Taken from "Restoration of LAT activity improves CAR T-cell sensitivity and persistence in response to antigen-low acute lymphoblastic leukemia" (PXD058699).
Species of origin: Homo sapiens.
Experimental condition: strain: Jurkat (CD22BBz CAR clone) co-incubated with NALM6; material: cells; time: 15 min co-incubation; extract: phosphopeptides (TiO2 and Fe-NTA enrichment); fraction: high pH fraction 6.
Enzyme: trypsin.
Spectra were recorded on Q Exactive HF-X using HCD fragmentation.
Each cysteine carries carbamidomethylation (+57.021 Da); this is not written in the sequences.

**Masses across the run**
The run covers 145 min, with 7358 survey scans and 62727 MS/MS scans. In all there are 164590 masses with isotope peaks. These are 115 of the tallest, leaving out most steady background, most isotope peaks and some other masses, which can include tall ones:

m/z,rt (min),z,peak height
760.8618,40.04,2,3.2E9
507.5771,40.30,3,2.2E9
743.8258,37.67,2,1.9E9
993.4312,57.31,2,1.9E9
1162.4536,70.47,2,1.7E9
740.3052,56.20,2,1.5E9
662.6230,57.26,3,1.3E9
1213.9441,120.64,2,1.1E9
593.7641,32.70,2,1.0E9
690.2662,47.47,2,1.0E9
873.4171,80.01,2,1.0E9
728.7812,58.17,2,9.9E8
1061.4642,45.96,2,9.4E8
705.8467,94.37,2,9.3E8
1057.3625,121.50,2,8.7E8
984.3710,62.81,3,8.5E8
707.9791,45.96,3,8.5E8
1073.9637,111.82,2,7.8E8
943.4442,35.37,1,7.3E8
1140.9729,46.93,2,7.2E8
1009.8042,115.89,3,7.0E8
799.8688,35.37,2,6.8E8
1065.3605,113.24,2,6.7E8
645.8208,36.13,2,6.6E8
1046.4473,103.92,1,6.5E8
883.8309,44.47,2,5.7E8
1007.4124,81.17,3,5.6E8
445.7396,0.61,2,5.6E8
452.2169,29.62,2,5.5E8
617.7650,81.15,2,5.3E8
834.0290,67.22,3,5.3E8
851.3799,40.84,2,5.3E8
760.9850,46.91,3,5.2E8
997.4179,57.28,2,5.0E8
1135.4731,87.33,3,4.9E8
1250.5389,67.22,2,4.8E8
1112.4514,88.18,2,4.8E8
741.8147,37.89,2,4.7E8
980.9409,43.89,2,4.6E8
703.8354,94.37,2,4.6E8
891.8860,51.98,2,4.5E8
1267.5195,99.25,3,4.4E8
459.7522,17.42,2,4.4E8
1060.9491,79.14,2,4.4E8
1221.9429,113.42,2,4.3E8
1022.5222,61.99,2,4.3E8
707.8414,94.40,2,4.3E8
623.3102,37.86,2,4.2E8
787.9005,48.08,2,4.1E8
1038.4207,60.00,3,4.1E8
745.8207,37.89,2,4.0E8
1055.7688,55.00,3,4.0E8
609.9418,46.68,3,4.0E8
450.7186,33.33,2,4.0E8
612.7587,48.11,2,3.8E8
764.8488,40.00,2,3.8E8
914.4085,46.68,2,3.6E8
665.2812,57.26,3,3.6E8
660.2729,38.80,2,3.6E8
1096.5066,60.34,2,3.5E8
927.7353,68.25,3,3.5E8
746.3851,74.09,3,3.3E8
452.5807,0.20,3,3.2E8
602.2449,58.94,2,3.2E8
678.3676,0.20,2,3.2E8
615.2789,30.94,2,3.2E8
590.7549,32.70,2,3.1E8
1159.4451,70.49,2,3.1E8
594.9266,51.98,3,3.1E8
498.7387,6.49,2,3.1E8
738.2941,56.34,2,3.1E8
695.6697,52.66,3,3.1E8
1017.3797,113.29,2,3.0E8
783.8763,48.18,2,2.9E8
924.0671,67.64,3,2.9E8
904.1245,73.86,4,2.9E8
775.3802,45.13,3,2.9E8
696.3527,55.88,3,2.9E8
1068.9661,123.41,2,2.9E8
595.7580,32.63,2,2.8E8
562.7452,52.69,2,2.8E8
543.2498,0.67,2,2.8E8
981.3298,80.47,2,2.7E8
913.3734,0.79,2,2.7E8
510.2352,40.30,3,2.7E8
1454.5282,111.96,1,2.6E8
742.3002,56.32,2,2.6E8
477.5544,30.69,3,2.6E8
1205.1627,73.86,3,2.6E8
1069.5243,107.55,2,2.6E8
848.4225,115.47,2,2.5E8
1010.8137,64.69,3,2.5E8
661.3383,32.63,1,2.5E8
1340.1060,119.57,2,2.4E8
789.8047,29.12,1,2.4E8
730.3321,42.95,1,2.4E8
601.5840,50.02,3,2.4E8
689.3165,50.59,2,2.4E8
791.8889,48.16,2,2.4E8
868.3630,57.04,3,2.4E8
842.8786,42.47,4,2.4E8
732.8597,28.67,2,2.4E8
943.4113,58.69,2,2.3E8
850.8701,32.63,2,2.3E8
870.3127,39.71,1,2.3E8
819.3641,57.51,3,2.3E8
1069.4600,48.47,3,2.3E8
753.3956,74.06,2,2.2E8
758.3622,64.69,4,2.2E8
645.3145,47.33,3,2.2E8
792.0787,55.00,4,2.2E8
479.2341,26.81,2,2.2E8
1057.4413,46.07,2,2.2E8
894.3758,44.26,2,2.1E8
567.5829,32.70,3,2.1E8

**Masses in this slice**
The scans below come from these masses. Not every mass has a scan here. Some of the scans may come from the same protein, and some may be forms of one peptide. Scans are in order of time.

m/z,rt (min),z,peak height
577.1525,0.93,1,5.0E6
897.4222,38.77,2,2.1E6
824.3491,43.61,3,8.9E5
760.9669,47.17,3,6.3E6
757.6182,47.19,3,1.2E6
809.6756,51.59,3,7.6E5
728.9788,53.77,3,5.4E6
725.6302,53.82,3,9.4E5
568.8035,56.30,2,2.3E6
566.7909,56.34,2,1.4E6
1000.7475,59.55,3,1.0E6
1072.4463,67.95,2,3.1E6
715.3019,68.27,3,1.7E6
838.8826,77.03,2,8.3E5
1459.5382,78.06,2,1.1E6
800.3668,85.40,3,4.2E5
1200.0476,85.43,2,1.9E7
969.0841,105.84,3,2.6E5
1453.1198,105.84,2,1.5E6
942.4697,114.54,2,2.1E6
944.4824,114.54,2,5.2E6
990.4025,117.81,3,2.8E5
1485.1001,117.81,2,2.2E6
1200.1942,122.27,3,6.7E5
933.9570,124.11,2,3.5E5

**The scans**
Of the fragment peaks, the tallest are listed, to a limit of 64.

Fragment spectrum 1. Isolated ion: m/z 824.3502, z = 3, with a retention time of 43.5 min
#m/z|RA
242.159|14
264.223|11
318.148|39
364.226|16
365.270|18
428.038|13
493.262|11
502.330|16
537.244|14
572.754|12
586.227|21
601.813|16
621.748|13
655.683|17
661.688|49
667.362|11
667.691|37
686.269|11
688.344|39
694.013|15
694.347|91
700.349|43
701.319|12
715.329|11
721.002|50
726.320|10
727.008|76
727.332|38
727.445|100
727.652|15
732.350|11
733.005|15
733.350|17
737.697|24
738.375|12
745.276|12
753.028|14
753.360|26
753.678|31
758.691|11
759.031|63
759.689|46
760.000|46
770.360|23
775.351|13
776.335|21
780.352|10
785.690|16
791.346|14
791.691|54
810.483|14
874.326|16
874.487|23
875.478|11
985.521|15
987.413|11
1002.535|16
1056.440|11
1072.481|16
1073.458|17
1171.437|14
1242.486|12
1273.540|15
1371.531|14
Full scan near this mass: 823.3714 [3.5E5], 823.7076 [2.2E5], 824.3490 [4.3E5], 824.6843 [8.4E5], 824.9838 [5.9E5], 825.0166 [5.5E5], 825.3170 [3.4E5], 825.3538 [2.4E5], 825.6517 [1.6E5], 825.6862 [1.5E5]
Potential peptides: {"K[+4.0251]NES[+79.9663]SDEIS[+79.9663]DAEQM[+15.9949]PQHTLK[+4.0251]": 0.55, "K[+4.0251]NESS[+79.9663]DEIS[+79.9663]DAEQM[+15.9949]PQHTLK[+4.0251]": 0.40}
Positional isomers that this scan does not fully resolve.
Source protein: Chromodomain-helicase-DNA-binding protein 9 (CHD9, Q3L8U1)
Peak annotations for the leading candidate: 264.223 y2, 364.226 y6^2, 365.270 y3, 493.262 y8-NH3^2, 502.330 y4, 586.227 b10-H3PO4^2, 601.813 y10^2, 621.748 b11-H3PO4^2, 686.269 b12-H3PO4^2, 727.445 y6, 745.276 b6, 776.335 b7-H3PO4, 791.691 p-H3PO4^3, 810.483 y7-CH4SO, 874.326 b7, 874.487 y7, 985.521 y8-NH3, 987.413 b8, 1002.535 y8, 1056.440 b9-H3PO4, 1171.437 b10-H3PO4, 1242.486 b11-H3PO4, 1371.531 b12-H3PO4

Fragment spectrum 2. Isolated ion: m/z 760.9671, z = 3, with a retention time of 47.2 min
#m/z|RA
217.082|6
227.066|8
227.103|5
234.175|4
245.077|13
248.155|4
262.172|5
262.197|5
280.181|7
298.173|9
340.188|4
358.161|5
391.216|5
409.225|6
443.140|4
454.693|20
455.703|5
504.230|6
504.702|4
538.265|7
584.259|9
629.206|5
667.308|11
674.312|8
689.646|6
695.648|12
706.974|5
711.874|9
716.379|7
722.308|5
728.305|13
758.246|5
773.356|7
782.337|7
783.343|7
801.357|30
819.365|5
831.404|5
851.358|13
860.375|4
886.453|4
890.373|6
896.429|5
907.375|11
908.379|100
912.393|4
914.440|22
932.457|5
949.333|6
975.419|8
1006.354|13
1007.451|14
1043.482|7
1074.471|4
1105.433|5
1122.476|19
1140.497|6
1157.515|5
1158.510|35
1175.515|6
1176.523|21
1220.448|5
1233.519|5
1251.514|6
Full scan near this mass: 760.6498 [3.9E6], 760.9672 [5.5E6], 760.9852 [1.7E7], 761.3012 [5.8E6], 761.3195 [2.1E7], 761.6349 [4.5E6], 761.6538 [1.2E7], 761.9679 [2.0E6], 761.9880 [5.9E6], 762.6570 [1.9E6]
Potential peptides: {"R[+6.0201]VS[+79.9663]S[+79.9663]DEEHTVDSCISDM[+15.9949]K[+4.0251]": 0.80}
Source protein: Ubiquitin carboxyl-terminal hydrolase 34 (USP34, Q70CQ2), if the peptide is right
Peak annotations: 234.175 y2-CH4SO, 262.197 b2, 298.173 y2, 504.702 b8-H3PO4^2, 728.305 p-H3PO4^3, 773.356 y6, 860.375 y7, 975.419 y8, 1074.471 y9, 1157.515 y10-H2O, 1158.510 y10-NH3, 1175.515 y10

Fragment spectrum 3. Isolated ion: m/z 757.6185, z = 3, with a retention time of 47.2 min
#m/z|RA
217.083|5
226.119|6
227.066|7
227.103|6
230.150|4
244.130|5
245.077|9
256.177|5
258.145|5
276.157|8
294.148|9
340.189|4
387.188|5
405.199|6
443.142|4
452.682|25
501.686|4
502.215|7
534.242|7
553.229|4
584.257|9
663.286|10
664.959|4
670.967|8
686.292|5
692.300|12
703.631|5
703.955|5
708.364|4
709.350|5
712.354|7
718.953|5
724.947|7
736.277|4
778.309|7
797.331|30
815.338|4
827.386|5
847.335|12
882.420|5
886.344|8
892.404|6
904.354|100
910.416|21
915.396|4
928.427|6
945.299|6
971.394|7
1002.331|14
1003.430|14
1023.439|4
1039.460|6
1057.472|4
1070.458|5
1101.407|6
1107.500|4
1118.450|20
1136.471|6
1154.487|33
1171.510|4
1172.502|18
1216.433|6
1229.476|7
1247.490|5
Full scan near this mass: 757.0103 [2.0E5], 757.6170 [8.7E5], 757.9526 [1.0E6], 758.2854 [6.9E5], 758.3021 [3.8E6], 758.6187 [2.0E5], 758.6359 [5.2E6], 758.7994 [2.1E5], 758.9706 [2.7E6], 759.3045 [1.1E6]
Potential peptides: {"RVS[+79.9663]S[+79.9663]DEEHTVDSCISDM[+15.9949]K": 0.90}
Source protein: Ubiquitin carboxyl-terminal hydrolase 34 (USP34, Q70CQ2)
Peak annotations: 230.150 y2-CH4SO, 256.177 b2, 294.148 y2, 501.686 b8-H3PO4^2, 724.947 p-H3PO4^3, 736.277 b6-H3PO4, 945.299 b7-H2O, 971.394 y8, 1070.458 y9, 1107.500 y10-CH4SO, 1154.487 y10-NH3, 1171.510 y10

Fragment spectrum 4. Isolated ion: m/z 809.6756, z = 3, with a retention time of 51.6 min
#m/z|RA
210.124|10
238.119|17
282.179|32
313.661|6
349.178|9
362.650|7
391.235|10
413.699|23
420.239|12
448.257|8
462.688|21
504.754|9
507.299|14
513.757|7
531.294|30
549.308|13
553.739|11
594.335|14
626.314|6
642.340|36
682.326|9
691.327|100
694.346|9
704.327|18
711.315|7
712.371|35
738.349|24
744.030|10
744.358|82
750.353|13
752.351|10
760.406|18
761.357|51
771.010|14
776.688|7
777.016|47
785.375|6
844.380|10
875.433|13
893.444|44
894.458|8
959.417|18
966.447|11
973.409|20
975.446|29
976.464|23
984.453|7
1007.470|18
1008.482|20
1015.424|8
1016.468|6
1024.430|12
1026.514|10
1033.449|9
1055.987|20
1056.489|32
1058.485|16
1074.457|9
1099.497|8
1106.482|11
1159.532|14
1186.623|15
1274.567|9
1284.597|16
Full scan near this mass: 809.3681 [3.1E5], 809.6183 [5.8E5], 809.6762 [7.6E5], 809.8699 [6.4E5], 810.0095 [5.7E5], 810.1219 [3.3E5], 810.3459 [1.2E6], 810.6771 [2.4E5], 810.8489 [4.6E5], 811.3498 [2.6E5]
Potential peptides: {"R[+6.0201]R[+6.0201]VS[+79.9663]S[+79.9663]DEEHTVDSCISDMK[+4.0251]": 0.75}
Source protein: Ubiquitin carboxyl-terminal hydrolase 34 (USP34, Q70CQ2), if the peptide is right
Peak annotations: 282.179 y2, 777.016 p-H3PO4^3, 844.380 y7, 959.417 y8, 1024.430 b17-H3PO4^2, 1033.449 b8-H3PO4, 1058.485 y9, 1159.532 y10

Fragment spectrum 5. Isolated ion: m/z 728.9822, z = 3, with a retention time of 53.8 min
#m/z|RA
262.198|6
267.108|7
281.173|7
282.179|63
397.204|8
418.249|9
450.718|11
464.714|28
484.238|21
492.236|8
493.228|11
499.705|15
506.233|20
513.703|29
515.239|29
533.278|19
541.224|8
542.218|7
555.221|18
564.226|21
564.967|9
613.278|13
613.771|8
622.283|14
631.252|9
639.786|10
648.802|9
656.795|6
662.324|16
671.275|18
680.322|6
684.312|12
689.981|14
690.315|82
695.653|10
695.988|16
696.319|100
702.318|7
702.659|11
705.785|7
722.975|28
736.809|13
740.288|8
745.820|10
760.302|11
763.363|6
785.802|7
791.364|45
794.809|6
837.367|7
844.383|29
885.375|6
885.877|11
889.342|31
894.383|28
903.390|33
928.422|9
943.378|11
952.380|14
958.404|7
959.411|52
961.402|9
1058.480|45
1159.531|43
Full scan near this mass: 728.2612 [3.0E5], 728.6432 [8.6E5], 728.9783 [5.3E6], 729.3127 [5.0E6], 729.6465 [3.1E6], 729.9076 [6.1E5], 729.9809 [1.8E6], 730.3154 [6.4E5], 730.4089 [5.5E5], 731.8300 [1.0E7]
Potential peptides: {"R[+6.0201]VSS[+79.9663]DEEHTVDSCISDMK[+4.0251]": 0.50, "R[+6.0201]VS[+79.9663]SDEEHTVDSCISDMK[+4.0251]": 0.50}
Positional isomers that this scan does not fully resolve.
Source protein: Ubiquitin carboxyl-terminal hydrolase 34 (USP34, Q70CQ2)
Peak annotations for the leading candidate: 262.198 b2, 267.108 int(EH), 282.179 y2, 397.204 y3, 418.249 b4-H3PO4, 464.714 b8-H3PO4^2, 484.238 y4, 513.703 b8^2, 515.239 b9-H3PO4^2, 533.278 b5-H3PO4, 555.221 b9-H2O^2, 564.226 b9^2, 622.283 b11-H3PO4^2, 631.252 b5, 639.786 y11-H2O^2, 648.802 y11^2, 662.324 b6-H3PO4, 671.275 b11^2, 696.319 p-H3PO4^3, 705.785 b12-H2O^2, 722.975 p-H2O^3, 745.820 b13-H3PO4^2, 760.302 b6, 785.802 b13-H2O^2, 791.364 b7-H3PO4, 794.809 b13^2, 844.383 y7, 889.342 b7, 903.390 b16-H3PO4^2, 928.422 b8-H3PO4, 943.378 b16-H2O^2, 952.380 b16^2, 959.411 y8, 1058.480 y9, 1159.531 y10

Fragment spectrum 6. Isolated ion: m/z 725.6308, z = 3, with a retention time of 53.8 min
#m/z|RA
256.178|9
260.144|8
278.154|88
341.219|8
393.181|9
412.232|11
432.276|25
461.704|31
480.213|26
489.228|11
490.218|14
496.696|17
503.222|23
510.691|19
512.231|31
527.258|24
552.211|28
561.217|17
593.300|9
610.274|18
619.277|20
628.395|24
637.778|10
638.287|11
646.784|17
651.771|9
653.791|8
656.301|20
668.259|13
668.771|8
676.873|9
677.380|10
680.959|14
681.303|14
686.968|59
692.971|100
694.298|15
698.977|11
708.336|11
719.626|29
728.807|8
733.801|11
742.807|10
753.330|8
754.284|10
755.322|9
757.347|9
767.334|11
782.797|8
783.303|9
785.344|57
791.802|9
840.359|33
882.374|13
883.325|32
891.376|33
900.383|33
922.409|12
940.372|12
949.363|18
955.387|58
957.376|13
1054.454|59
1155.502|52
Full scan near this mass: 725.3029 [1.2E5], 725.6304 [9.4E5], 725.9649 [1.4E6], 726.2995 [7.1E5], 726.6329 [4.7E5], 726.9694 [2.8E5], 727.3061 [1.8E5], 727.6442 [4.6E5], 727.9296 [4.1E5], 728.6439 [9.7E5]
Potential peptides: {"RVSS[+79.9663]DEEHTVDSCISDMK": 0.60, "RVS[+79.9663]SDEEHTVDSCISDMK": 0.40}
Positional isomers that this scan does not fully resolve.
Source protein: Ubiquitin carboxyl-terminal hydrolase 34 (USP34, Q70CQ2)
Peak annotations for the leading candidate: 256.178 b2, 260.144 y2-H2O, 278.154 y2, 393.181 y3, 412.232 b4-H3PO4, 461.704 b8-H3PO4^2, 480.213 y4, 510.691 b8^2, 512.231 b9-H3PO4^2, 527.258 b5-H3PO4, 552.211 b9-H2O^2, 561.217 b9^2, 593.300 y5, 619.277 b11-H3PO4^2, 637.778 y11-H2O^2, 646.784 y11^2, 656.301 b6-H3PO4, 668.259 b11^2, 692.971 p-H3PO4^3, 719.626 p-H2O^3, 742.807 b13-H3PO4^2, 753.330 y6, 754.284 b6, 782.797 b13-H2O^2, 783.303 b13-H2O^2 13C, 785.344 b7-H3PO4, 791.802 b13^2, 840.359 y7, 883.325 b7, 900.383 b16-H3PO4^2, 922.409 b8-H3PO4, 940.372 b16-H2O^2, 949.363 b16^2, 955.387 y8, 1054.454 y9, 1155.502 y10

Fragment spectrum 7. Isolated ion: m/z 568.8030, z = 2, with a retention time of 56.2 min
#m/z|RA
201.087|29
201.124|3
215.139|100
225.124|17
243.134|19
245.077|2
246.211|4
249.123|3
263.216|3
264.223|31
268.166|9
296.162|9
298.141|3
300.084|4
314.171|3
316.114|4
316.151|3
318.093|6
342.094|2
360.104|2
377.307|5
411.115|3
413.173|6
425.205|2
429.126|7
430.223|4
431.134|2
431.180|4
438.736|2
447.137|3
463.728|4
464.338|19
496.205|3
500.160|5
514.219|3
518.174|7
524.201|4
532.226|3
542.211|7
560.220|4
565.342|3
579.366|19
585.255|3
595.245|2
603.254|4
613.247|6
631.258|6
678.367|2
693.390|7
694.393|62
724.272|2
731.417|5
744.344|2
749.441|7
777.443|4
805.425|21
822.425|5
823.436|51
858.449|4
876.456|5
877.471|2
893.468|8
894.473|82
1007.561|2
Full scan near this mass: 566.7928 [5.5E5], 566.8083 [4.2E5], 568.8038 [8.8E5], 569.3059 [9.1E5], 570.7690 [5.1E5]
Potential peptides: {"ELAEDDSILK[+4.0251]": 0.99}
Source protein: ATP synthase F(0) complex subunit e, mitochondrial (ATP5ME, P56385)
Peak annotations: 201.087 int(AE), 201.124 int(SI), 215.139 a2, 225.124 b2-H2O, 243.134 b2, 245.077 int(ED), 246.211 y2-H2O, 264.223 y2, 296.162 b3-H2O, 298.141 int(DSI-H2O), 300.084 int(DDS-H2O), 314.171 b3, 316.114 int(AED), 316.151 int(DSI), 318.093 int(DDS), 342.094 int(EDD-H2O), 360.104 int(EDD), 377.307 y3, 425.205 b4-H2O, 431.180 int(DDSI), 438.736 y8-H2O^2, 447.137 int(EDDS), 464.338 y4, 579.366 y5, 694.393 y6, 805.425 y7-H2O, 823.436 y7, 876.456 y8-H2O, 894.473 y8, 1007.561 y9

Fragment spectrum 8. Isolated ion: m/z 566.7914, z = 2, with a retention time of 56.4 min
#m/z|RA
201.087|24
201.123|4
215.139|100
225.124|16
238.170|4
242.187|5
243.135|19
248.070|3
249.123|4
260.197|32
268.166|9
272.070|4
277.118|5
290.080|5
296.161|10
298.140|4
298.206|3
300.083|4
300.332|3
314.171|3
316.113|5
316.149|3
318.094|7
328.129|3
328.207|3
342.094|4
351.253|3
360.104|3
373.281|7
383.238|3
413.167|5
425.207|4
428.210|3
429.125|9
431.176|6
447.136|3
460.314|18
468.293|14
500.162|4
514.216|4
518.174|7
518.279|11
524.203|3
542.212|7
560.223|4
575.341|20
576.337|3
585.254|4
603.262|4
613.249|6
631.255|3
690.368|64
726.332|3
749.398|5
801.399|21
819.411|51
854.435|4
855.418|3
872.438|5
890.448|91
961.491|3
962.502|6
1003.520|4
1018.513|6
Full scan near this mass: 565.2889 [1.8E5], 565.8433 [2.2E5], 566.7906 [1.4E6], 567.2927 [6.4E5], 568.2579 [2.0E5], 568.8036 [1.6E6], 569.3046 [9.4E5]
Relative to scan 7, the neutral mass is about 4.02 Da lighter. Shared peaks include that scan's b2 and b3. Moved by the same mass: that scan's y2 to 260.197, y3 to 373.281, y4 to 460.314, y5 to 575.341, y6 to 690.368.
Potential peptides: {"ELAEDDSILK": 0.99}
Source protein: ATP synthase F(0) complex subunit e, mitochondrial (ATP5ME, P56385)
Peak annotations: 201.087 int(AE), 201.123 int(SI), 215.139 a2, 225.124 b2-H2O, 242.187 y2-H2O, 243.135 b2, 260.197 y2, 296.161 b3-H2O, 298.140 int(DSI-H2O), 300.083 int(DDS-H2O), 314.171 b3, 316.113 int(AED), 316.149 int(DSI), 318.094 int(DDS), 342.094 int(EDD-H2O), 360.104 int(EDD), 373.281 y3, 425.207 b4-H2O, 431.176 int(DDSI), 447.136 int(EDDS), 460.314 y4, 575.341 y5, 690.368 y6, 801.399 y7-H2O, 819.411 y7, 872.438 y8-H2O, 890.448 y8

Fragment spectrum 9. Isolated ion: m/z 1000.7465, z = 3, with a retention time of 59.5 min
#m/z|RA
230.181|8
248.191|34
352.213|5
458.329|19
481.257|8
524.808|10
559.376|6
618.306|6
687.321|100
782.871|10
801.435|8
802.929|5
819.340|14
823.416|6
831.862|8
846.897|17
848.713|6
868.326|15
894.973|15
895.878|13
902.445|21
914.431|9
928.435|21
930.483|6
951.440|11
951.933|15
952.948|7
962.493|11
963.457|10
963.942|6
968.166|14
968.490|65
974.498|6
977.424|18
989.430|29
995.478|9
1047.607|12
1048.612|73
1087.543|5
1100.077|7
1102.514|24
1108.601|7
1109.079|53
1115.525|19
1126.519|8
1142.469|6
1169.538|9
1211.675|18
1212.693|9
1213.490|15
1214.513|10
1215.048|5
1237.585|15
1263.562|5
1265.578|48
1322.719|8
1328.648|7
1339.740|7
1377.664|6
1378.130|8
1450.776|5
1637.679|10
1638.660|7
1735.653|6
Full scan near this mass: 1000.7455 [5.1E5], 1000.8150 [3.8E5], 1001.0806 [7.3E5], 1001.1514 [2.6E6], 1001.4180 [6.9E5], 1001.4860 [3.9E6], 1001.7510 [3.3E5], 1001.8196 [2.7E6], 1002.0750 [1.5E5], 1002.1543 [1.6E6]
Potential peptides: {"R[+6.0201]ESTGSYSDLYPDS[+79.9663]DDSSEDQVENSK[+4.0251]": 0.80, "R[+6.0201]ESTGSYSDLYPDSDDS[+79.9663]SEDQVENSK[+4.0251]": 0.05}
Positional isomers that this scan does not fully resolve.
Source protein: Ubiquitin carboxyl-terminal hydrolase 34 (USP34, Q70CQ2)
Peak annotations for the leading candidate: 352.213 y3, 481.257 y4, 819.340 y15-H3PO4^2, 823.416 y7, 868.326 y15^2, 989.430 b9, 1102.514 b10, 1126.519 y10, 1237.585 a11, 1265.578 b11, 1637.679 y15-H3PO4, 1735.653 y15

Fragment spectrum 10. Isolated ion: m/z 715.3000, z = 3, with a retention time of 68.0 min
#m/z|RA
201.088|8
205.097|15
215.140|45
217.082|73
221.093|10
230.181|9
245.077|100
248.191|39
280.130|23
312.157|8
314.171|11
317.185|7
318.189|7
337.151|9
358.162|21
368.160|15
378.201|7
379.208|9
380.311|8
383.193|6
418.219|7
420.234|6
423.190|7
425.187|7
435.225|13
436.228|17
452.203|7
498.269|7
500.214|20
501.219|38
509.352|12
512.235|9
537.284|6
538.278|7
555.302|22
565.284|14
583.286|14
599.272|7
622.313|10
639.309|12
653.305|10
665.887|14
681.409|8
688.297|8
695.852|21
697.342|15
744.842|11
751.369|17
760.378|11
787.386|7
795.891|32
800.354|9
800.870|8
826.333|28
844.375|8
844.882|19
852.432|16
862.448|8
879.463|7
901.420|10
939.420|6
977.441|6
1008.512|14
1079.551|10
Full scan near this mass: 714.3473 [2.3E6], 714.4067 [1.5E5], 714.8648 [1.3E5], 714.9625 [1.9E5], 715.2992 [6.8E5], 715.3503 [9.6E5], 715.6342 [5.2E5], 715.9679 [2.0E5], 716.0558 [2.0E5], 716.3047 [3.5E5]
Potential peptides: {"DELAELS[+79.9663]EAES[+79.9663]EGDEK[+4.0251]PK[+4.0251]": 0.99}
Source protein: Chromodomain-helicase-DNA-binding protein 9 (CHD9, Q3L8U1)
Peak annotations: 217.082 a2, 230.181 y2-H2O, 245.077 b2, 248.191 y2, 314.171 int(ELA), 358.162 b3, 380.311 y3, 509.352 y4, 681.409 y6, 688.297 y12-H3PO4^2, 744.842 y13-H3PO4^2, 844.882 y15-H3PO4^2, 879.463 y8-H3PO4, 901.420 y16-H3PO4^2, 977.441 y8, 1008.512 y9-H3PO4, 1079.551 y10-H3PO4

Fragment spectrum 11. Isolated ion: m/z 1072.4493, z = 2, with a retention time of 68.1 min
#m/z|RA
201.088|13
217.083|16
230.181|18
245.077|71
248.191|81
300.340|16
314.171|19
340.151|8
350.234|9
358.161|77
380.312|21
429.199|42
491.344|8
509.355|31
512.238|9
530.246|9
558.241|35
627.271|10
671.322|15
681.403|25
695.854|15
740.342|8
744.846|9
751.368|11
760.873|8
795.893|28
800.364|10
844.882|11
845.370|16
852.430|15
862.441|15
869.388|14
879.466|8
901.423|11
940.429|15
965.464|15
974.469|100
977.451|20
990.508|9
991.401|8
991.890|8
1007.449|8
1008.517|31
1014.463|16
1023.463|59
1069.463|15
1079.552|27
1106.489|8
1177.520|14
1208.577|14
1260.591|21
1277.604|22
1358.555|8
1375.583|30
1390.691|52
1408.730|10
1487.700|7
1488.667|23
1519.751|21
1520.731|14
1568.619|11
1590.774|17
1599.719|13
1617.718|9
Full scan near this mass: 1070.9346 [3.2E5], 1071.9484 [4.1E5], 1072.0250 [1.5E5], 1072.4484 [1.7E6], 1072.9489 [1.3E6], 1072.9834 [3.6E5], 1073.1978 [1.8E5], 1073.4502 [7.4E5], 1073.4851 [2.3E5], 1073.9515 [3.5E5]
Same neutral mass as scan 10, in a different charge state and at about the same time. The peaks in common include that scan's b2, b3, y2, y3, y4, y6 and y8.
Potential peptides: {"DELAELS[+79.9663]EAES[+79.9663]EGDEK[+4.0251]PK[+4.0251]": 0.99}
Source protein: Chromodomain-helicase-DNA-binding protein 9 (CHD9, Q3L8U1)
Peak annotations: 201.088 int(AE), 217.083 a2, 230.181 y2-H2O, 245.077 b2, 248.191 y2, 314.171 int(ELA), 340.151 b3-H2O, 358.161 b3, 380.312 y3, 429.199 b4, 491.344 y4-H2O, 509.355 y4, 530.246 a5, 558.241 b5, 671.322 b6, 681.403 y6, 740.342 b7-H3PO4, 744.846 y13-H3PO4^2, 844.882 y15-H3PO4^2, 869.388 b8-H3PO4, 879.466 y8-H3PO4, 901.423 y16-H3PO4^2, 940.429 b9-H3PO4, 977.451 y8, 1008.517 y9-H3PO4, 1023.463 p-H3PO4^2, 1069.463 b10-H3PO4, 1079.552 y10-H3PO4, 1106.489 y9, 1177.520 y10, 1375.583 y12-H3PO4, 1488.667 y13-H3PO4, 1617.718 y14-H3PO4

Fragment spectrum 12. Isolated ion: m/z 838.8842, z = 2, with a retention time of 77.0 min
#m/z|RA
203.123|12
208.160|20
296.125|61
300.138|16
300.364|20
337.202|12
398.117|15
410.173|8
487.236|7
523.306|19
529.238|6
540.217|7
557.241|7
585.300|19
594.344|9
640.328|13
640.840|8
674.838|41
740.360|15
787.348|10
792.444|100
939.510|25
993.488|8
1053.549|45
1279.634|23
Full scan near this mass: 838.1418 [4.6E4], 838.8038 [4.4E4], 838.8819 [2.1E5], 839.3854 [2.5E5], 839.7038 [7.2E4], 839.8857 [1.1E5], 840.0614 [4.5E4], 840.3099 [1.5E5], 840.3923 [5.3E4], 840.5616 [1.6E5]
Potential peptides: {"VMS[+79.9663]PENFPTASVEGK[+4.0251]": 0.99}
Source protein: Chromodomain-helicase-DNA-binding protein 9 (CHD9, Q3L8U1)
Peak annotations: 203.123 a2, 208.160 y2, 300.138 b3-H3PO4, 337.202 y3, 398.117 b3, 523.306 y5, 594.344 y6, 640.328 y12^2, 674.838 y13-H3PO4^2, 740.360 y14-H3PO4^2, 787.348 b7-H3PO4, 792.444 y8, 939.510 y9, 1053.549 y10, 1279.634 y12

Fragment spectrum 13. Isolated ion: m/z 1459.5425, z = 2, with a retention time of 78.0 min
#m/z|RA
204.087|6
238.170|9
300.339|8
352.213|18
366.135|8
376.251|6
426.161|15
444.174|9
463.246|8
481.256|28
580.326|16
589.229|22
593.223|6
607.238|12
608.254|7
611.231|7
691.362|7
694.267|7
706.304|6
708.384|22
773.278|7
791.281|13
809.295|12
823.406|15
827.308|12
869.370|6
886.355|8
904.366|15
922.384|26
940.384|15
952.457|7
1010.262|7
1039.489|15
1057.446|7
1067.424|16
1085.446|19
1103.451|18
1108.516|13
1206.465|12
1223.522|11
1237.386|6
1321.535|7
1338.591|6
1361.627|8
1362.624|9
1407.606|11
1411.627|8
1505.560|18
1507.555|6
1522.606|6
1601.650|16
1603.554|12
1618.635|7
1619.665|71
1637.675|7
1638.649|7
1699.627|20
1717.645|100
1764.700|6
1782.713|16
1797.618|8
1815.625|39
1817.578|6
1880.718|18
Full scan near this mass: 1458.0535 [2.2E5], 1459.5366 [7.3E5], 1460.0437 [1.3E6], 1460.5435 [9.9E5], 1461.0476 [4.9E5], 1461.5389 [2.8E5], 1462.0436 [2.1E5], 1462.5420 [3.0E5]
Potential peptides: {"ESTGSYSDLYPDS[+79.9663]DDS[+79.9663]SEDQVENSK[+4.0251]": 0.95}
Source protein: Ubiquitin carboxyl-terminal hydrolase 34 (USP34, Q70CQ2)
Peak annotations: 238.170 y2, 352.213 y3, 444.174 b5-H2O, 463.246 y4-H2O, 481.256 y4, 580.326 y5, 607.238 b6-H2O, 691.362 y6-NH3, 694.267 b7-H2O, 708.384 y6, 809.295 b8-H2O, 823.406 y7, 827.308 b8, 922.384 b9-H2O, 940.384 b9, 952.457 y8, 1039.489 y9, 1085.446 b10-H2O, 1103.451 b10, 1108.516 y10-H3PO4, 1206.465 y10, 1223.522 y11-H3PO4, 1321.535 y11, 1505.560 y13-H3PO4, 1603.554 y13, 1717.645 y15-H3PO4, 1797.618 y15-H2O, 1815.625 y15, 1880.718 y16-H3PO4

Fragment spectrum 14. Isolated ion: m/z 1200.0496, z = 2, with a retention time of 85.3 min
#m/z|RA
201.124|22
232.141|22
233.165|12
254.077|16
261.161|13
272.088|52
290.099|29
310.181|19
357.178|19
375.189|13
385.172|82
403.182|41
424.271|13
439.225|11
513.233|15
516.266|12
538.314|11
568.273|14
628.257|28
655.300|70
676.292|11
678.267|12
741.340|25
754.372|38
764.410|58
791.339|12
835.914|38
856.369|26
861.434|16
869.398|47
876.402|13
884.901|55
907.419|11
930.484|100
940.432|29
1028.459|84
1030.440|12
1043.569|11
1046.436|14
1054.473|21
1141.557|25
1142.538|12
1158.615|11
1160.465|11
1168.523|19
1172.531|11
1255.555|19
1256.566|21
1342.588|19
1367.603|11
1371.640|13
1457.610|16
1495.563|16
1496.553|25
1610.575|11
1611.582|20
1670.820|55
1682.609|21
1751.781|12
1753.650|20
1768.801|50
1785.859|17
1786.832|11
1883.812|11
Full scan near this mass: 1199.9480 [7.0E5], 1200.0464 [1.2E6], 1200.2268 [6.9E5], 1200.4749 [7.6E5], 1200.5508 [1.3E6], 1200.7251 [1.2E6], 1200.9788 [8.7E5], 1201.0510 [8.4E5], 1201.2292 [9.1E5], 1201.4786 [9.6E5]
Potential peptides: {"DSSIIDPGTEQDLPS[+79.9663]PENSSVK[+4.0251]": 0.99}
Source protein: Ubiquitin carboxyl-terminal hydrolase 34 (USP34, Q70CQ2)
Peak annotations: 201.124 int(SI), 272.088 b3-H2O, 290.099 b3, 357.178 int(QDL), 375.189 a4, 385.172 b4-H2O, 403.182 b4, 424.271 y4, 513.233 int(PGTEQ), 516.266 b5, 538.314 y5, 628.257 int(PGTEQD), 764.410 y7, 835.914 y16-H3PO4^2, 884.901 y16^2, 930.484 y9-H3PO4, 1028.459 y9, 1043.569 y10-H3PO4, 1141.557 y10, 1142.538 y21^2, 1256.566 y11, 1367.603 y12-NH3, 1371.640 b13, 1670.820 y16-H3PO4, 1751.781 y16-NH3, 1768.801 y16, 1785.859 y17-H3PO4, 1883.812 y17

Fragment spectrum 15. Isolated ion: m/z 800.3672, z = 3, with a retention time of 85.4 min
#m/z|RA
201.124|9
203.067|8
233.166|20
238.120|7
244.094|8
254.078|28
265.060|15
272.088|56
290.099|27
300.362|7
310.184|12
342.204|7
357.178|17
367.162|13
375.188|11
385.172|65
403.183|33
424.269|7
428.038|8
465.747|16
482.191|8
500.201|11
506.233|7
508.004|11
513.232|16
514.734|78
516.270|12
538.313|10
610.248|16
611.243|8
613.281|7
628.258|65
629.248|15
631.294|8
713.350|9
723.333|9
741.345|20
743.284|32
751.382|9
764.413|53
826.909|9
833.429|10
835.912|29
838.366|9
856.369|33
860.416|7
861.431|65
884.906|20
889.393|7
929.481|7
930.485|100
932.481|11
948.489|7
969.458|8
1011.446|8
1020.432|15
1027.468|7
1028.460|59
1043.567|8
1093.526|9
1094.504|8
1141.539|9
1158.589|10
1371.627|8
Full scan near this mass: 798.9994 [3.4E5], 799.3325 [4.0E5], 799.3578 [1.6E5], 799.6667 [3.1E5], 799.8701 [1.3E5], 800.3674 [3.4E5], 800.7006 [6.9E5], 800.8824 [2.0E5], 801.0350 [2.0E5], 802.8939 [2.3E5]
Same neutral mass as scan 14, at another charge and at about the same time. Shared peaks include that scan's b5, b13, y4, y5, y7, y9, y10 and y16^2.
Potential peptides: {"DSSIIDPGTEQDLPS[+79.9663]PENSSVK[+4.0251]": 0.99}
Source protein: Ubiquitin carboxyl-terminal hydrolase 34 (USP34, Q70CQ2)
Peak annotations: 201.124 int(SI), 203.067 b2, 244.094 int(QD), 265.060 int(PS[+79.9663]), 272.088 b3-H2O, 290.099 b3, 342.204 int(IID), 357.178 int(QDL), 375.188 a4, 385.172 b4-H2O, 403.183 b4, 424.269 y4, 465.747 y9-H3PO4^2, 513.232 int(PGTEQ), 514.734 y9^2, 516.270 b5, 538.313 y5, 613.281 b6-H2O, 628.258 int(PGTEQD), 631.294 b6, 764.413 y7, 833.429 y8-H3PO4, 835.912 y16-H3PO4^2, 884.906 y16^2, 930.485 y9-H3PO4, 1011.446 y9-NH3, 1028.460 y9, 1043.567 y10-H3PO4, 1141.539 y10, 1158.589 y11-H3PO4, 1371.627 b13

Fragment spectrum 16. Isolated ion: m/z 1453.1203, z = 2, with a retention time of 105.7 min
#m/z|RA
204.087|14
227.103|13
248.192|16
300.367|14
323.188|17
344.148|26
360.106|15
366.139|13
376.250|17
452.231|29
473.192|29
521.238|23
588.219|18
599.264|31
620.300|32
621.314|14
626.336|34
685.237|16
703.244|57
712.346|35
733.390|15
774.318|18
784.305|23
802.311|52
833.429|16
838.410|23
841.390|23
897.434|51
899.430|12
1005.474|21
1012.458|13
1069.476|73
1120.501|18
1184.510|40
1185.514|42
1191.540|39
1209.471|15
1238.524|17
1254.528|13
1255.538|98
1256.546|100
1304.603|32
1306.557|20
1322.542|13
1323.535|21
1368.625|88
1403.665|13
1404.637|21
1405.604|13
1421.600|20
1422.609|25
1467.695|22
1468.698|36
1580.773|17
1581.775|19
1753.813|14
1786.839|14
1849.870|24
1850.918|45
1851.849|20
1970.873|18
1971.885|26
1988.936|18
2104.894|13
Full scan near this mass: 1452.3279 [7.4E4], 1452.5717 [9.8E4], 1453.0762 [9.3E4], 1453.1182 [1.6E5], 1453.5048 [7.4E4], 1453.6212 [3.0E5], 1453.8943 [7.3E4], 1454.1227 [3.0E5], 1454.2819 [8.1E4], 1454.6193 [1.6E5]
Potential peptides: {"DDIEDDVSS[+79.9663]PGDLVIADGDGQLM[+15.9949]EGDK[+4.0251]": 0.75, "DDIEDDVS[+79.9663]SPGDLVIADGDGQLM[+15.9949]EGDK[+4.0251]": 0.15}
Positional isomers that this scan does not fully resolve.
Source protein: Chromodomain-helicase-DNA-binding protein 9 (CHD9, Q3L8U1)
Peak annotations for the leading candidate: 323.188 y3, 344.148 b3, 360.106 int(EDD), 452.231 y4, 473.192 b4, 588.219 b5, 599.264 y5, 685.237 b6-H2O, 703.244 b6, 712.346 y6, 774.318 a7, 784.305 b7-H2O, 802.311 b7, 833.429 y8-CH4SO, 897.434 y8, 1005.474 y10-CH4SO, 1012.458 y9, 1069.476 y10, 1120.501 y11-CH4SO, 1184.510 y11, 1185.514 y11 13C, 1191.540 y12-CH4SO, 1238.524 y12-NH3, 1255.538 y12, 1256.546 y12 13C, 1368.625 y13, 1467.695 y14, 1468.698 y14 13C, 1580.773 y15, 1581.775 y15 13C, 1849.870 y18

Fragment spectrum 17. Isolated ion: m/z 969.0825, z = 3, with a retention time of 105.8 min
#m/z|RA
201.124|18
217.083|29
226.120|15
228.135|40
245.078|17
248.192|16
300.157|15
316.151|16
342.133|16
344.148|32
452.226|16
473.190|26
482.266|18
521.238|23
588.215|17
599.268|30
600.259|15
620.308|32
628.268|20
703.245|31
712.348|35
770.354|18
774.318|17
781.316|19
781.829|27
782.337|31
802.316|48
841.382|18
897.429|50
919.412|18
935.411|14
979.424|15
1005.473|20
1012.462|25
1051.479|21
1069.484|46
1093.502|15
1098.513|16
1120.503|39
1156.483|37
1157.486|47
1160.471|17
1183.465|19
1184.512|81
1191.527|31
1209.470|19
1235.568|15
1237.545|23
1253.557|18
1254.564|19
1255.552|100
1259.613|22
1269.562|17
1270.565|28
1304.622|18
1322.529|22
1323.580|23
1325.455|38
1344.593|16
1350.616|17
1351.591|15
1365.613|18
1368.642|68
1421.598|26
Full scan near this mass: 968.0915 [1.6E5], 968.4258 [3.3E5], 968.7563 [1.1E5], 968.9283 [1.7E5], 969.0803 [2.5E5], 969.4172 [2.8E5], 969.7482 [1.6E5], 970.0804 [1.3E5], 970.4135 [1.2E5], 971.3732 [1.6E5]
Potential peptides: {"DDIEDDVSS[+79.9663]PGDLVIADGDGQLM[+15.9949]EGDK[+4.0251]": 0.75, "DDIEDDVS[+79.9663]SPGDLVIADGDGQLM[+15.9949]EGDK[+4.0251]": 0.15}
Positional isomers that this scan does not fully resolve.
Source protein: Chromodomain-helicase-DNA-binding protein 9 (CHD9, Q3L8U1)
Peak annotations for the leading candidate: 217.083 int(ED-CO), 245.078 int(ED), 300.157 int(IAD), 316.151 a3, 344.148 b3, 452.226 y4, 473.190 b4, 482.266 int(PGDLV), 588.215 b5, 599.268 y5, 628.268 y12^2, 703.245 b6, 712.348 y6, 774.318 a7, 802.316 b7, 897.429 y8, 1012.462 y9, 1051.479 y10-H2O, 1069.484 y10, 1093.502 y21-NH3^2, 1184.512 y11, 1237.545 y12-H2O, 1255.552 y12, 1325.455 b12, 1350.616 y13-H2O, 1351.591 y13-NH3, 1368.642 y13

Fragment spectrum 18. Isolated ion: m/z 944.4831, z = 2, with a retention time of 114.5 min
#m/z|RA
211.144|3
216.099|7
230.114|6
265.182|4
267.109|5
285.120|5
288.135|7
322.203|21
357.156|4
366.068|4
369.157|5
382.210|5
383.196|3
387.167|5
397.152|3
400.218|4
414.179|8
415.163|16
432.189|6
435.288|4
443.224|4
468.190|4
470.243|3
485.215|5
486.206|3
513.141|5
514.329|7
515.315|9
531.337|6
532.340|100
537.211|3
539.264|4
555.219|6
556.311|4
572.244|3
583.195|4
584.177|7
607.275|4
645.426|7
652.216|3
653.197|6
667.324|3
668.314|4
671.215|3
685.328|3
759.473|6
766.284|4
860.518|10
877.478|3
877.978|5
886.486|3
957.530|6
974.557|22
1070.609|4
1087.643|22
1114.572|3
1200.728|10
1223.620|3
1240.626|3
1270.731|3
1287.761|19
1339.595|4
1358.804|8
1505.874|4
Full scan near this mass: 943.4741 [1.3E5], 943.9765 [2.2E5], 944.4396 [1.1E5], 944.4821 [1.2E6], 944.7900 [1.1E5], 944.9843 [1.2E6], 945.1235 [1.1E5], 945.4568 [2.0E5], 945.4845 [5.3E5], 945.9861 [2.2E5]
Potential peptides: {"QSS[+79.9663]FASLLNTNIPIGNK[+4.0251]": 0.90, "QS[+79.9663]SFASLLNTNIPIGNK[+4.0251]": 0.05}
Positional isomers that this scan does not fully resolve.
Source protein: Ubiquitin carboxyl-terminal hydrolase 34 (USP34, Q70CQ2)
Peak annotations for the leading candidate: 211.144 int(IP), 216.099 b2, 265.182 y2, 285.120 b3-H3PO4, 322.203 y3, 366.068 b3-NH3, 382.210 int(PIGN), 432.189 b4-H3PO4, 435.288 y4, 443.224 int(LNTN), 513.141 b4-NH3, 515.315 y5-NH3, 532.340 y5, 583.195 b5-H2O, 584.177 b5-NH3, 645.426 y6, 671.215 b6-NH3, 759.473 y7, 860.518 y8, 957.530 y9-NH3, 974.557 y9, 1070.609 y10-NH3, 1087.643 y10, 1200.728 y11, 1270.731 y12-NH3, 1287.761 y12, 1339.595 b12-NH3, 1358.804 y13, 1505.874 y14

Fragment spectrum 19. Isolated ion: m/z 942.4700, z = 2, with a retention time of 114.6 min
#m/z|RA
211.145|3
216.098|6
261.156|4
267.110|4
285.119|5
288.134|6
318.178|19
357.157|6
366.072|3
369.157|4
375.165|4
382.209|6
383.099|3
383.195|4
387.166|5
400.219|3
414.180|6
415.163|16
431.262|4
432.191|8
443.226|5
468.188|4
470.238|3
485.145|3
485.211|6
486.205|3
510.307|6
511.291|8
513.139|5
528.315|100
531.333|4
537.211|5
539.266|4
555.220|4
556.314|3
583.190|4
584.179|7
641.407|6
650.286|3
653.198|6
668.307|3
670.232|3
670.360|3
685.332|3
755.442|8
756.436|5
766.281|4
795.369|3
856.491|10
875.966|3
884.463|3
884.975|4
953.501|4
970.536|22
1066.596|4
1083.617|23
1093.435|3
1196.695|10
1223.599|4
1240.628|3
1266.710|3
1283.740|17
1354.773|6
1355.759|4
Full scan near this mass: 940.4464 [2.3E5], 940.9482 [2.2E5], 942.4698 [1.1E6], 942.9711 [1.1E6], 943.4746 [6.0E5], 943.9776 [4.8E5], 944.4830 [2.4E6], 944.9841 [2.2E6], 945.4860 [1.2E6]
Relative to scan 18, the neutral mass is about 4.03 Da lighter. The peaks in common include that scan's b2. Moved by the same mass: scan 18's y2 to 261.156, y3 to 318.178, y4 to 431.262, y5 to 528.315, y7 to 755.442.
Potential peptides: {"QSS[+79.9663]FASLLNTNIPIGNK": 0.90, "QS[+79.9663]SFASLLNTNIPIGNK": 0.05}
Positional isomers that this scan does not fully resolve.
Source protein: Ubiquitin carboxyl-terminal hydrolase 34 (USP34, Q70CQ2)
Peak annotations for the leading candidate: 211.145 int(IP), 216.098 b2, 261.156 y2, 285.119 b3-H3PO4, 318.178 y3, 366.072 b3-NH3, 382.209 int(PIGN), 383.099 b3, 431.262 y4, 432.191 b4-H3PO4, 443.226 int(LNTN), 511.291 y5-NH3, 513.139 b4-NH3, 528.315 y5, 583.190 b5-H2O, 584.179 b5-NH3, 755.442 y7, 856.491 y8, 953.501 y9-NH3, 970.536 y9, 1066.596 y10-NH3, 1083.617 y10, 1196.695 y11, 1266.710 y12-NH3, 1283.740 y12, 1354.773 y13

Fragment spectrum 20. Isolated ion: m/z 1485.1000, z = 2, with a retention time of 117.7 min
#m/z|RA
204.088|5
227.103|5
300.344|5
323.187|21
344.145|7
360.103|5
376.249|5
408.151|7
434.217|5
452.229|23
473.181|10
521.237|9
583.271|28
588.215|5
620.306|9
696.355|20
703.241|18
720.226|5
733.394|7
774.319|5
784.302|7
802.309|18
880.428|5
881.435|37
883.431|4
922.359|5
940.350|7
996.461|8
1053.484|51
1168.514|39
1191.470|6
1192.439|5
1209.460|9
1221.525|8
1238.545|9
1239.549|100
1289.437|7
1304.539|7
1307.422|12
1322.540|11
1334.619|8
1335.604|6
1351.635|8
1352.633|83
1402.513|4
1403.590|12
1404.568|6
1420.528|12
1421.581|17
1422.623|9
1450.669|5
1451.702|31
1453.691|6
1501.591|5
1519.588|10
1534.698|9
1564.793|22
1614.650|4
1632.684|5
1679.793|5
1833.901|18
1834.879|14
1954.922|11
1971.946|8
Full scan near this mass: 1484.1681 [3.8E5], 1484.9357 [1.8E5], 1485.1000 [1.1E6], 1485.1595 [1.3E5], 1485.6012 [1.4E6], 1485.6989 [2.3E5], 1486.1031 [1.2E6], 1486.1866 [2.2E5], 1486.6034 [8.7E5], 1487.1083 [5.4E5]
Potential peptides: {"DDIEDDVS[+79.9663]S[+79.9663]PGDLVIADGDGQLMEGDK[+4.0251]": 0.99}
Source protein: Chromodomain-helicase-DNA-binding protein 9 (CHD9, Q3L8U1)
Peak annotations: 323.187 y3, 344.145 b3, 360.103 int(EDD), 434.217 y4-H2O, 452.229 y4, 583.271 y5, 588.215 b5, 696.355 y6, 703.241 b6, 774.319 a7, 784.302 b7-H2O, 802.309 b7, 881.435 y8, 996.461 y9, 1053.484 y10, 1168.514 y11, 1239.549 y12, 1307.422 b12-H3PO4, 1334.619 y13-H2O, 1335.604 y13-NH3, 1352.633 y13, 1420.528 b13-H3PO4, 1451.702 y14, 1519.588 b14-H3PO4, 1564.793 y15, 1632.684 b15-H3PO4, 1833.901 y18

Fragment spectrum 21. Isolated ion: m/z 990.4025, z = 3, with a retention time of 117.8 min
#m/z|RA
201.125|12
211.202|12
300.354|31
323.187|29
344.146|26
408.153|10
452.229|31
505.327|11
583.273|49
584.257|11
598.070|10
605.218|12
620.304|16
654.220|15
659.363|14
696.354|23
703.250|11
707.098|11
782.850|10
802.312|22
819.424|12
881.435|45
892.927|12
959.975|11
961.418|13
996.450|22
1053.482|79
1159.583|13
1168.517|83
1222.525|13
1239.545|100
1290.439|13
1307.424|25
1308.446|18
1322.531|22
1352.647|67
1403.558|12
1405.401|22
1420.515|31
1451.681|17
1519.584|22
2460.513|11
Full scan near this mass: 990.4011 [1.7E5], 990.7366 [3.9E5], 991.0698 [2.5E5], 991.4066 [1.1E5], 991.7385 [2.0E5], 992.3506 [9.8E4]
Same neutral mass as scan 20, in a different charge state and at about the same time. The peaks in common include that scan's y6, y8, y9, y10, y11, y12, y13 and y14.
Potential peptides: {"DDIEDDVS[+79.9663]S[+79.9663]PGDLVIADGDGQLMEGDK[+4.0251]": 0.99}
Source protein: Chromodomain-helicase-DNA-binding protein 9 (CHD9, Q3L8U1)
Peak annotations: 323.187 y3, 344.146 b3, 452.229 y4, 583.273 y5, 696.354 y6, 703.250 b6, 802.312 b7, 881.435 y8, 996.450 y9, 1053.482 y10, 1168.517 y11, 1222.525 y12-NH3, 1239.545 y12, 1307.424 b12-H3PO4, 1352.647 y13, 1405.401 b12, 1420.515 b13-H3PO4, 1451.681 y14, 1519.584 b14-H3PO4

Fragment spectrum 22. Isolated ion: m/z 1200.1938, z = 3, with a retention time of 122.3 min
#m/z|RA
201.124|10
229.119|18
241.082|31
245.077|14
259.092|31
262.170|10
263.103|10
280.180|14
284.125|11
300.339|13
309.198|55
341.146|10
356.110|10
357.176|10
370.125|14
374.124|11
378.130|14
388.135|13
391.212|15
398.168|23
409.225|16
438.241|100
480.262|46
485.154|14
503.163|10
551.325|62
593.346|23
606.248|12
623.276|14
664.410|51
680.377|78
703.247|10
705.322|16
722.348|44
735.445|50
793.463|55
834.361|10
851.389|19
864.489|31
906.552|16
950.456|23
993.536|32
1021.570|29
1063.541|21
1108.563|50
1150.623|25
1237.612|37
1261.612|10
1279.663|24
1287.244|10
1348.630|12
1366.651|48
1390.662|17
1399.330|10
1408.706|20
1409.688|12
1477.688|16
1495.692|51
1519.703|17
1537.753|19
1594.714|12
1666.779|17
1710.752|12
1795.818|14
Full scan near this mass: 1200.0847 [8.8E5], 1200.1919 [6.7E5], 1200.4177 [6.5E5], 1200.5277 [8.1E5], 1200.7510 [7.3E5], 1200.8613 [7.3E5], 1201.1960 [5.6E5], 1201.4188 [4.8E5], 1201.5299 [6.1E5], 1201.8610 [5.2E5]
Potential peptides: {"GPENPQVEVLS[+79.9663]EEEGEEEEEEEDILSLAEEK[+4.0251]": 0.99}
Source protein: Ubiquitin carboxyl-terminal hydrolase 34 (USP34, Q70CQ2)
Peak annotations: 201.124 int(LS), 229.119 int(VE), 241.082 int(EE-H2O), 245.077 int(ED), 259.092 int(EE), 262.170 y2-H2O, 280.180 y2, 284.125 b3, 341.146 int(PEN), 357.176 int(QVE), 370.125 int(EEE-H2O), 388.135 int(EEE), 391.212 y3-H2O, 398.168 b4, 409.225 y3, 480.262 y4, 503.163 int(EEED), 593.346 y5, 606.248 b6-NH3, 623.276 b6, 680.377 y6, 705.322 b7-NH3, 722.348 b7, 793.463 y7, 834.361 b8-NH3, 851.389 b8, 906.552 y8, 950.456 b9, 1021.570 y9, 1063.541 b10, 1150.623 y10, 1261.612 b12-H3PO4, 1279.663 y11, 1390.662 b13-H3PO4, 1408.706 y12, 1519.703 b14-H3PO4, 1537.753 y13, 1666.779 y14, 1795.818 y15

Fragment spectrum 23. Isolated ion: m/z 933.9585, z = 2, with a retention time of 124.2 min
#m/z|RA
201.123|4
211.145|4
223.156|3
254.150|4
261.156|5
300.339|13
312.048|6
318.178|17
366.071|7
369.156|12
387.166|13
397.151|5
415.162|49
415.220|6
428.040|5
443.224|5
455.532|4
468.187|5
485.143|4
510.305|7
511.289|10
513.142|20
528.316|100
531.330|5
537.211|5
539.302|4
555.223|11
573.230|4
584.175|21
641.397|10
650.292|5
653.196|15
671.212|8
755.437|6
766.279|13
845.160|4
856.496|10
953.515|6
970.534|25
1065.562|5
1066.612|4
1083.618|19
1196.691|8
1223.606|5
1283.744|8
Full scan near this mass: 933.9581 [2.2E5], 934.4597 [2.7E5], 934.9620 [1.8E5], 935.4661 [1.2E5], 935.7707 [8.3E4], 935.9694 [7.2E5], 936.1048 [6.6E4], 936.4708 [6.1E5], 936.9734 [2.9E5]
Compared with scan 19, this peptide measures about 17.02 Da lighter. Recurring here: that scan's y3, y5, y7, y8, y9, y10, y11 and y12. Shifted by that mass: scan 19's b3 to 366.071.
Potential peptides: {"[-17.0265]-QSS[+79.9663]FASLLNTNIPIGNK": 0.60, "[-17.0265]-QS[+79.9663]SFASLLNTNIPIGNK": 0.35}
Positional isomers that this scan does not fully resolve.
Source protein: Ubiquitin carboxyl-terminal hydrolase 34 (USP34, Q70CQ2)
Peak annotations for the leading candidate: 201.123 int(SL), 211.145 int(IP), 261.156 y2, 318.178 y3, 366.071 b3, 415.162 b4-H3PO4, 443.224 int(LNTN), 485.143 a4, 511.289 y5-NH3, 513.142 b4, 528.316 y5, 573.230 b6-H3PO4, 584.175 b5, 641.397 y6, 653.196 b6-H2O, 671.212 b6, 755.437 y7, 766.279 b7-H2O, 856.496 y8, 953.515 y9-NH3, 970.534 y9, 1083.618 y10, 1196.691 y11, 1283.744 y12

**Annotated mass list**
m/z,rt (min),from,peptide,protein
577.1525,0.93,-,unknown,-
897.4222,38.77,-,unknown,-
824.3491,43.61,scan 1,K[+4.0251]NES[+79.9663]SDEIS[+79.9663]DAEQM[+15.9949]PQHTLK[+4.0251] (site uncertain),CHD9
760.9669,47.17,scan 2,R[+6.0201]VS[+79.9663]S[+79.9663]DEEHTVDSCISDM[+15.9949]K[+4.0251] (uncertain),"USP34, if the peptide is right"
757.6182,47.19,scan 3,RVS[+79.9663]S[+79.9663]DEEHTVDSCISDM[+15.9949]K,USP34
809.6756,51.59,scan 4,R[+6.0201]R[+6.0201]VS[+79.9663]S[+79.9663]DEEHTVDSCISDMK[+4.0251] (uncertain),"USP34, if the peptide is right"
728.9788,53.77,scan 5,R[+6.0201]VSS[+79.9663]DEEHTVDSCISDMK[+4.0251] (site uncertain),USP34
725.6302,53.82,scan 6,RVSS[+79.9663]DEEHTVDSCISDMK (site uncertain),USP34
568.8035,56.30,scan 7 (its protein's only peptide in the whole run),ELAEDDSILK[+4.0251],ATP5ME (rests on one peptide)
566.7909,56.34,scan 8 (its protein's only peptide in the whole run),ELAEDDSILK,ATP5ME (rests on one peptide)
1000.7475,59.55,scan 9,R[+6.0201]ESTGSYSDLYPDS[+79.9663]DDSSEDQVENSK[+4.0251] (site uncertain),USP34
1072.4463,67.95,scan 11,DELAELS[+79.9663]EAES[+79.9663]EGDEK[+4.0251]PK[+4.0251],CHD9
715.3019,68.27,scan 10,DELAELS[+79.9663]EAES[+79.9663]EGDEK[+4.0251]PK[+4.0251],CHD9
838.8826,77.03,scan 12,VMS[+79.9663]PENFPTASVEGK[+4.0251],CHD9
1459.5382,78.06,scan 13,ESTGSYSDLYPDS[+79.9663]DDS[+79.9663]SEDQVENSK[+4.0251],USP34
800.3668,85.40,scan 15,DSSIIDPGTEQDLPS[+79.9663]PENSSVK[+4.0251],USP34
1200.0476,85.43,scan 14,DSSIIDPGTEQDLPS[+79.9663]PENSSVK[+4.0251],USP34
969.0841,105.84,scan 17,DDIEDDVSS[+79.9663]PGDLVIADGDGQLM[+15.9949]EGDK[+4.0251] (site uncertain),CHD9
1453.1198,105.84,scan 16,DDIEDDVSS[+79.9663]PGDLVIADGDGQLM[+15.9949]EGDK[+4.0251] (site uncertain),CHD9
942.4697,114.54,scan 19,QSS[+79.9663]FASLLNTNIPIGNK (site uncertain),USP34
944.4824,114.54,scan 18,QSS[+79.9663]FASLLNTNIPIGNK[+4.0251] (site uncertain),USP34
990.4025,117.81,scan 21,DDIEDDVS[+79.9663]S[+79.9663]PGDLVIADGDGQLMEGDK[+4.0251],CHD9
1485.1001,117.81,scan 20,DDIEDDVS[+79.9663]S[+79.9663]PGDLVIADGDGQLMEGDK[+4.0251],CHD9
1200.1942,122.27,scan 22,GPENPQVEVLS[+79.9663]EEEGEEEEEEEDILSLAEEK[+4.0251],USP34
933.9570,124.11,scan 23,[-17.0265]-QSS[+79.9663]FASLLNTNIPIGNK (site uncertain),USP34

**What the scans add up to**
- Scans 1, 10, 11, 12, 16, 17, 20 and 21: 4 peptides of Chromodomain-helicase-DNA-binding protein 9 (CHD9, Q3L8U1). These scans cover residues 548-562, 608-627, 1462-1479 and 1746-1772 of its 2897 residues.
- Scans 3, 5, 6, 9, 13, 14, 15, 18, 19, 22 and 23: 6 peptides of Ubiquitin carboxyl-terminal hydrolase 34 (USP34, Q70CQ2). These scans cover residues 485-501, 1456-1481, 2478-2508, 3356-3373 and 3392-3413 of its 3546 residues. Scans 2 and 4 may belong here too.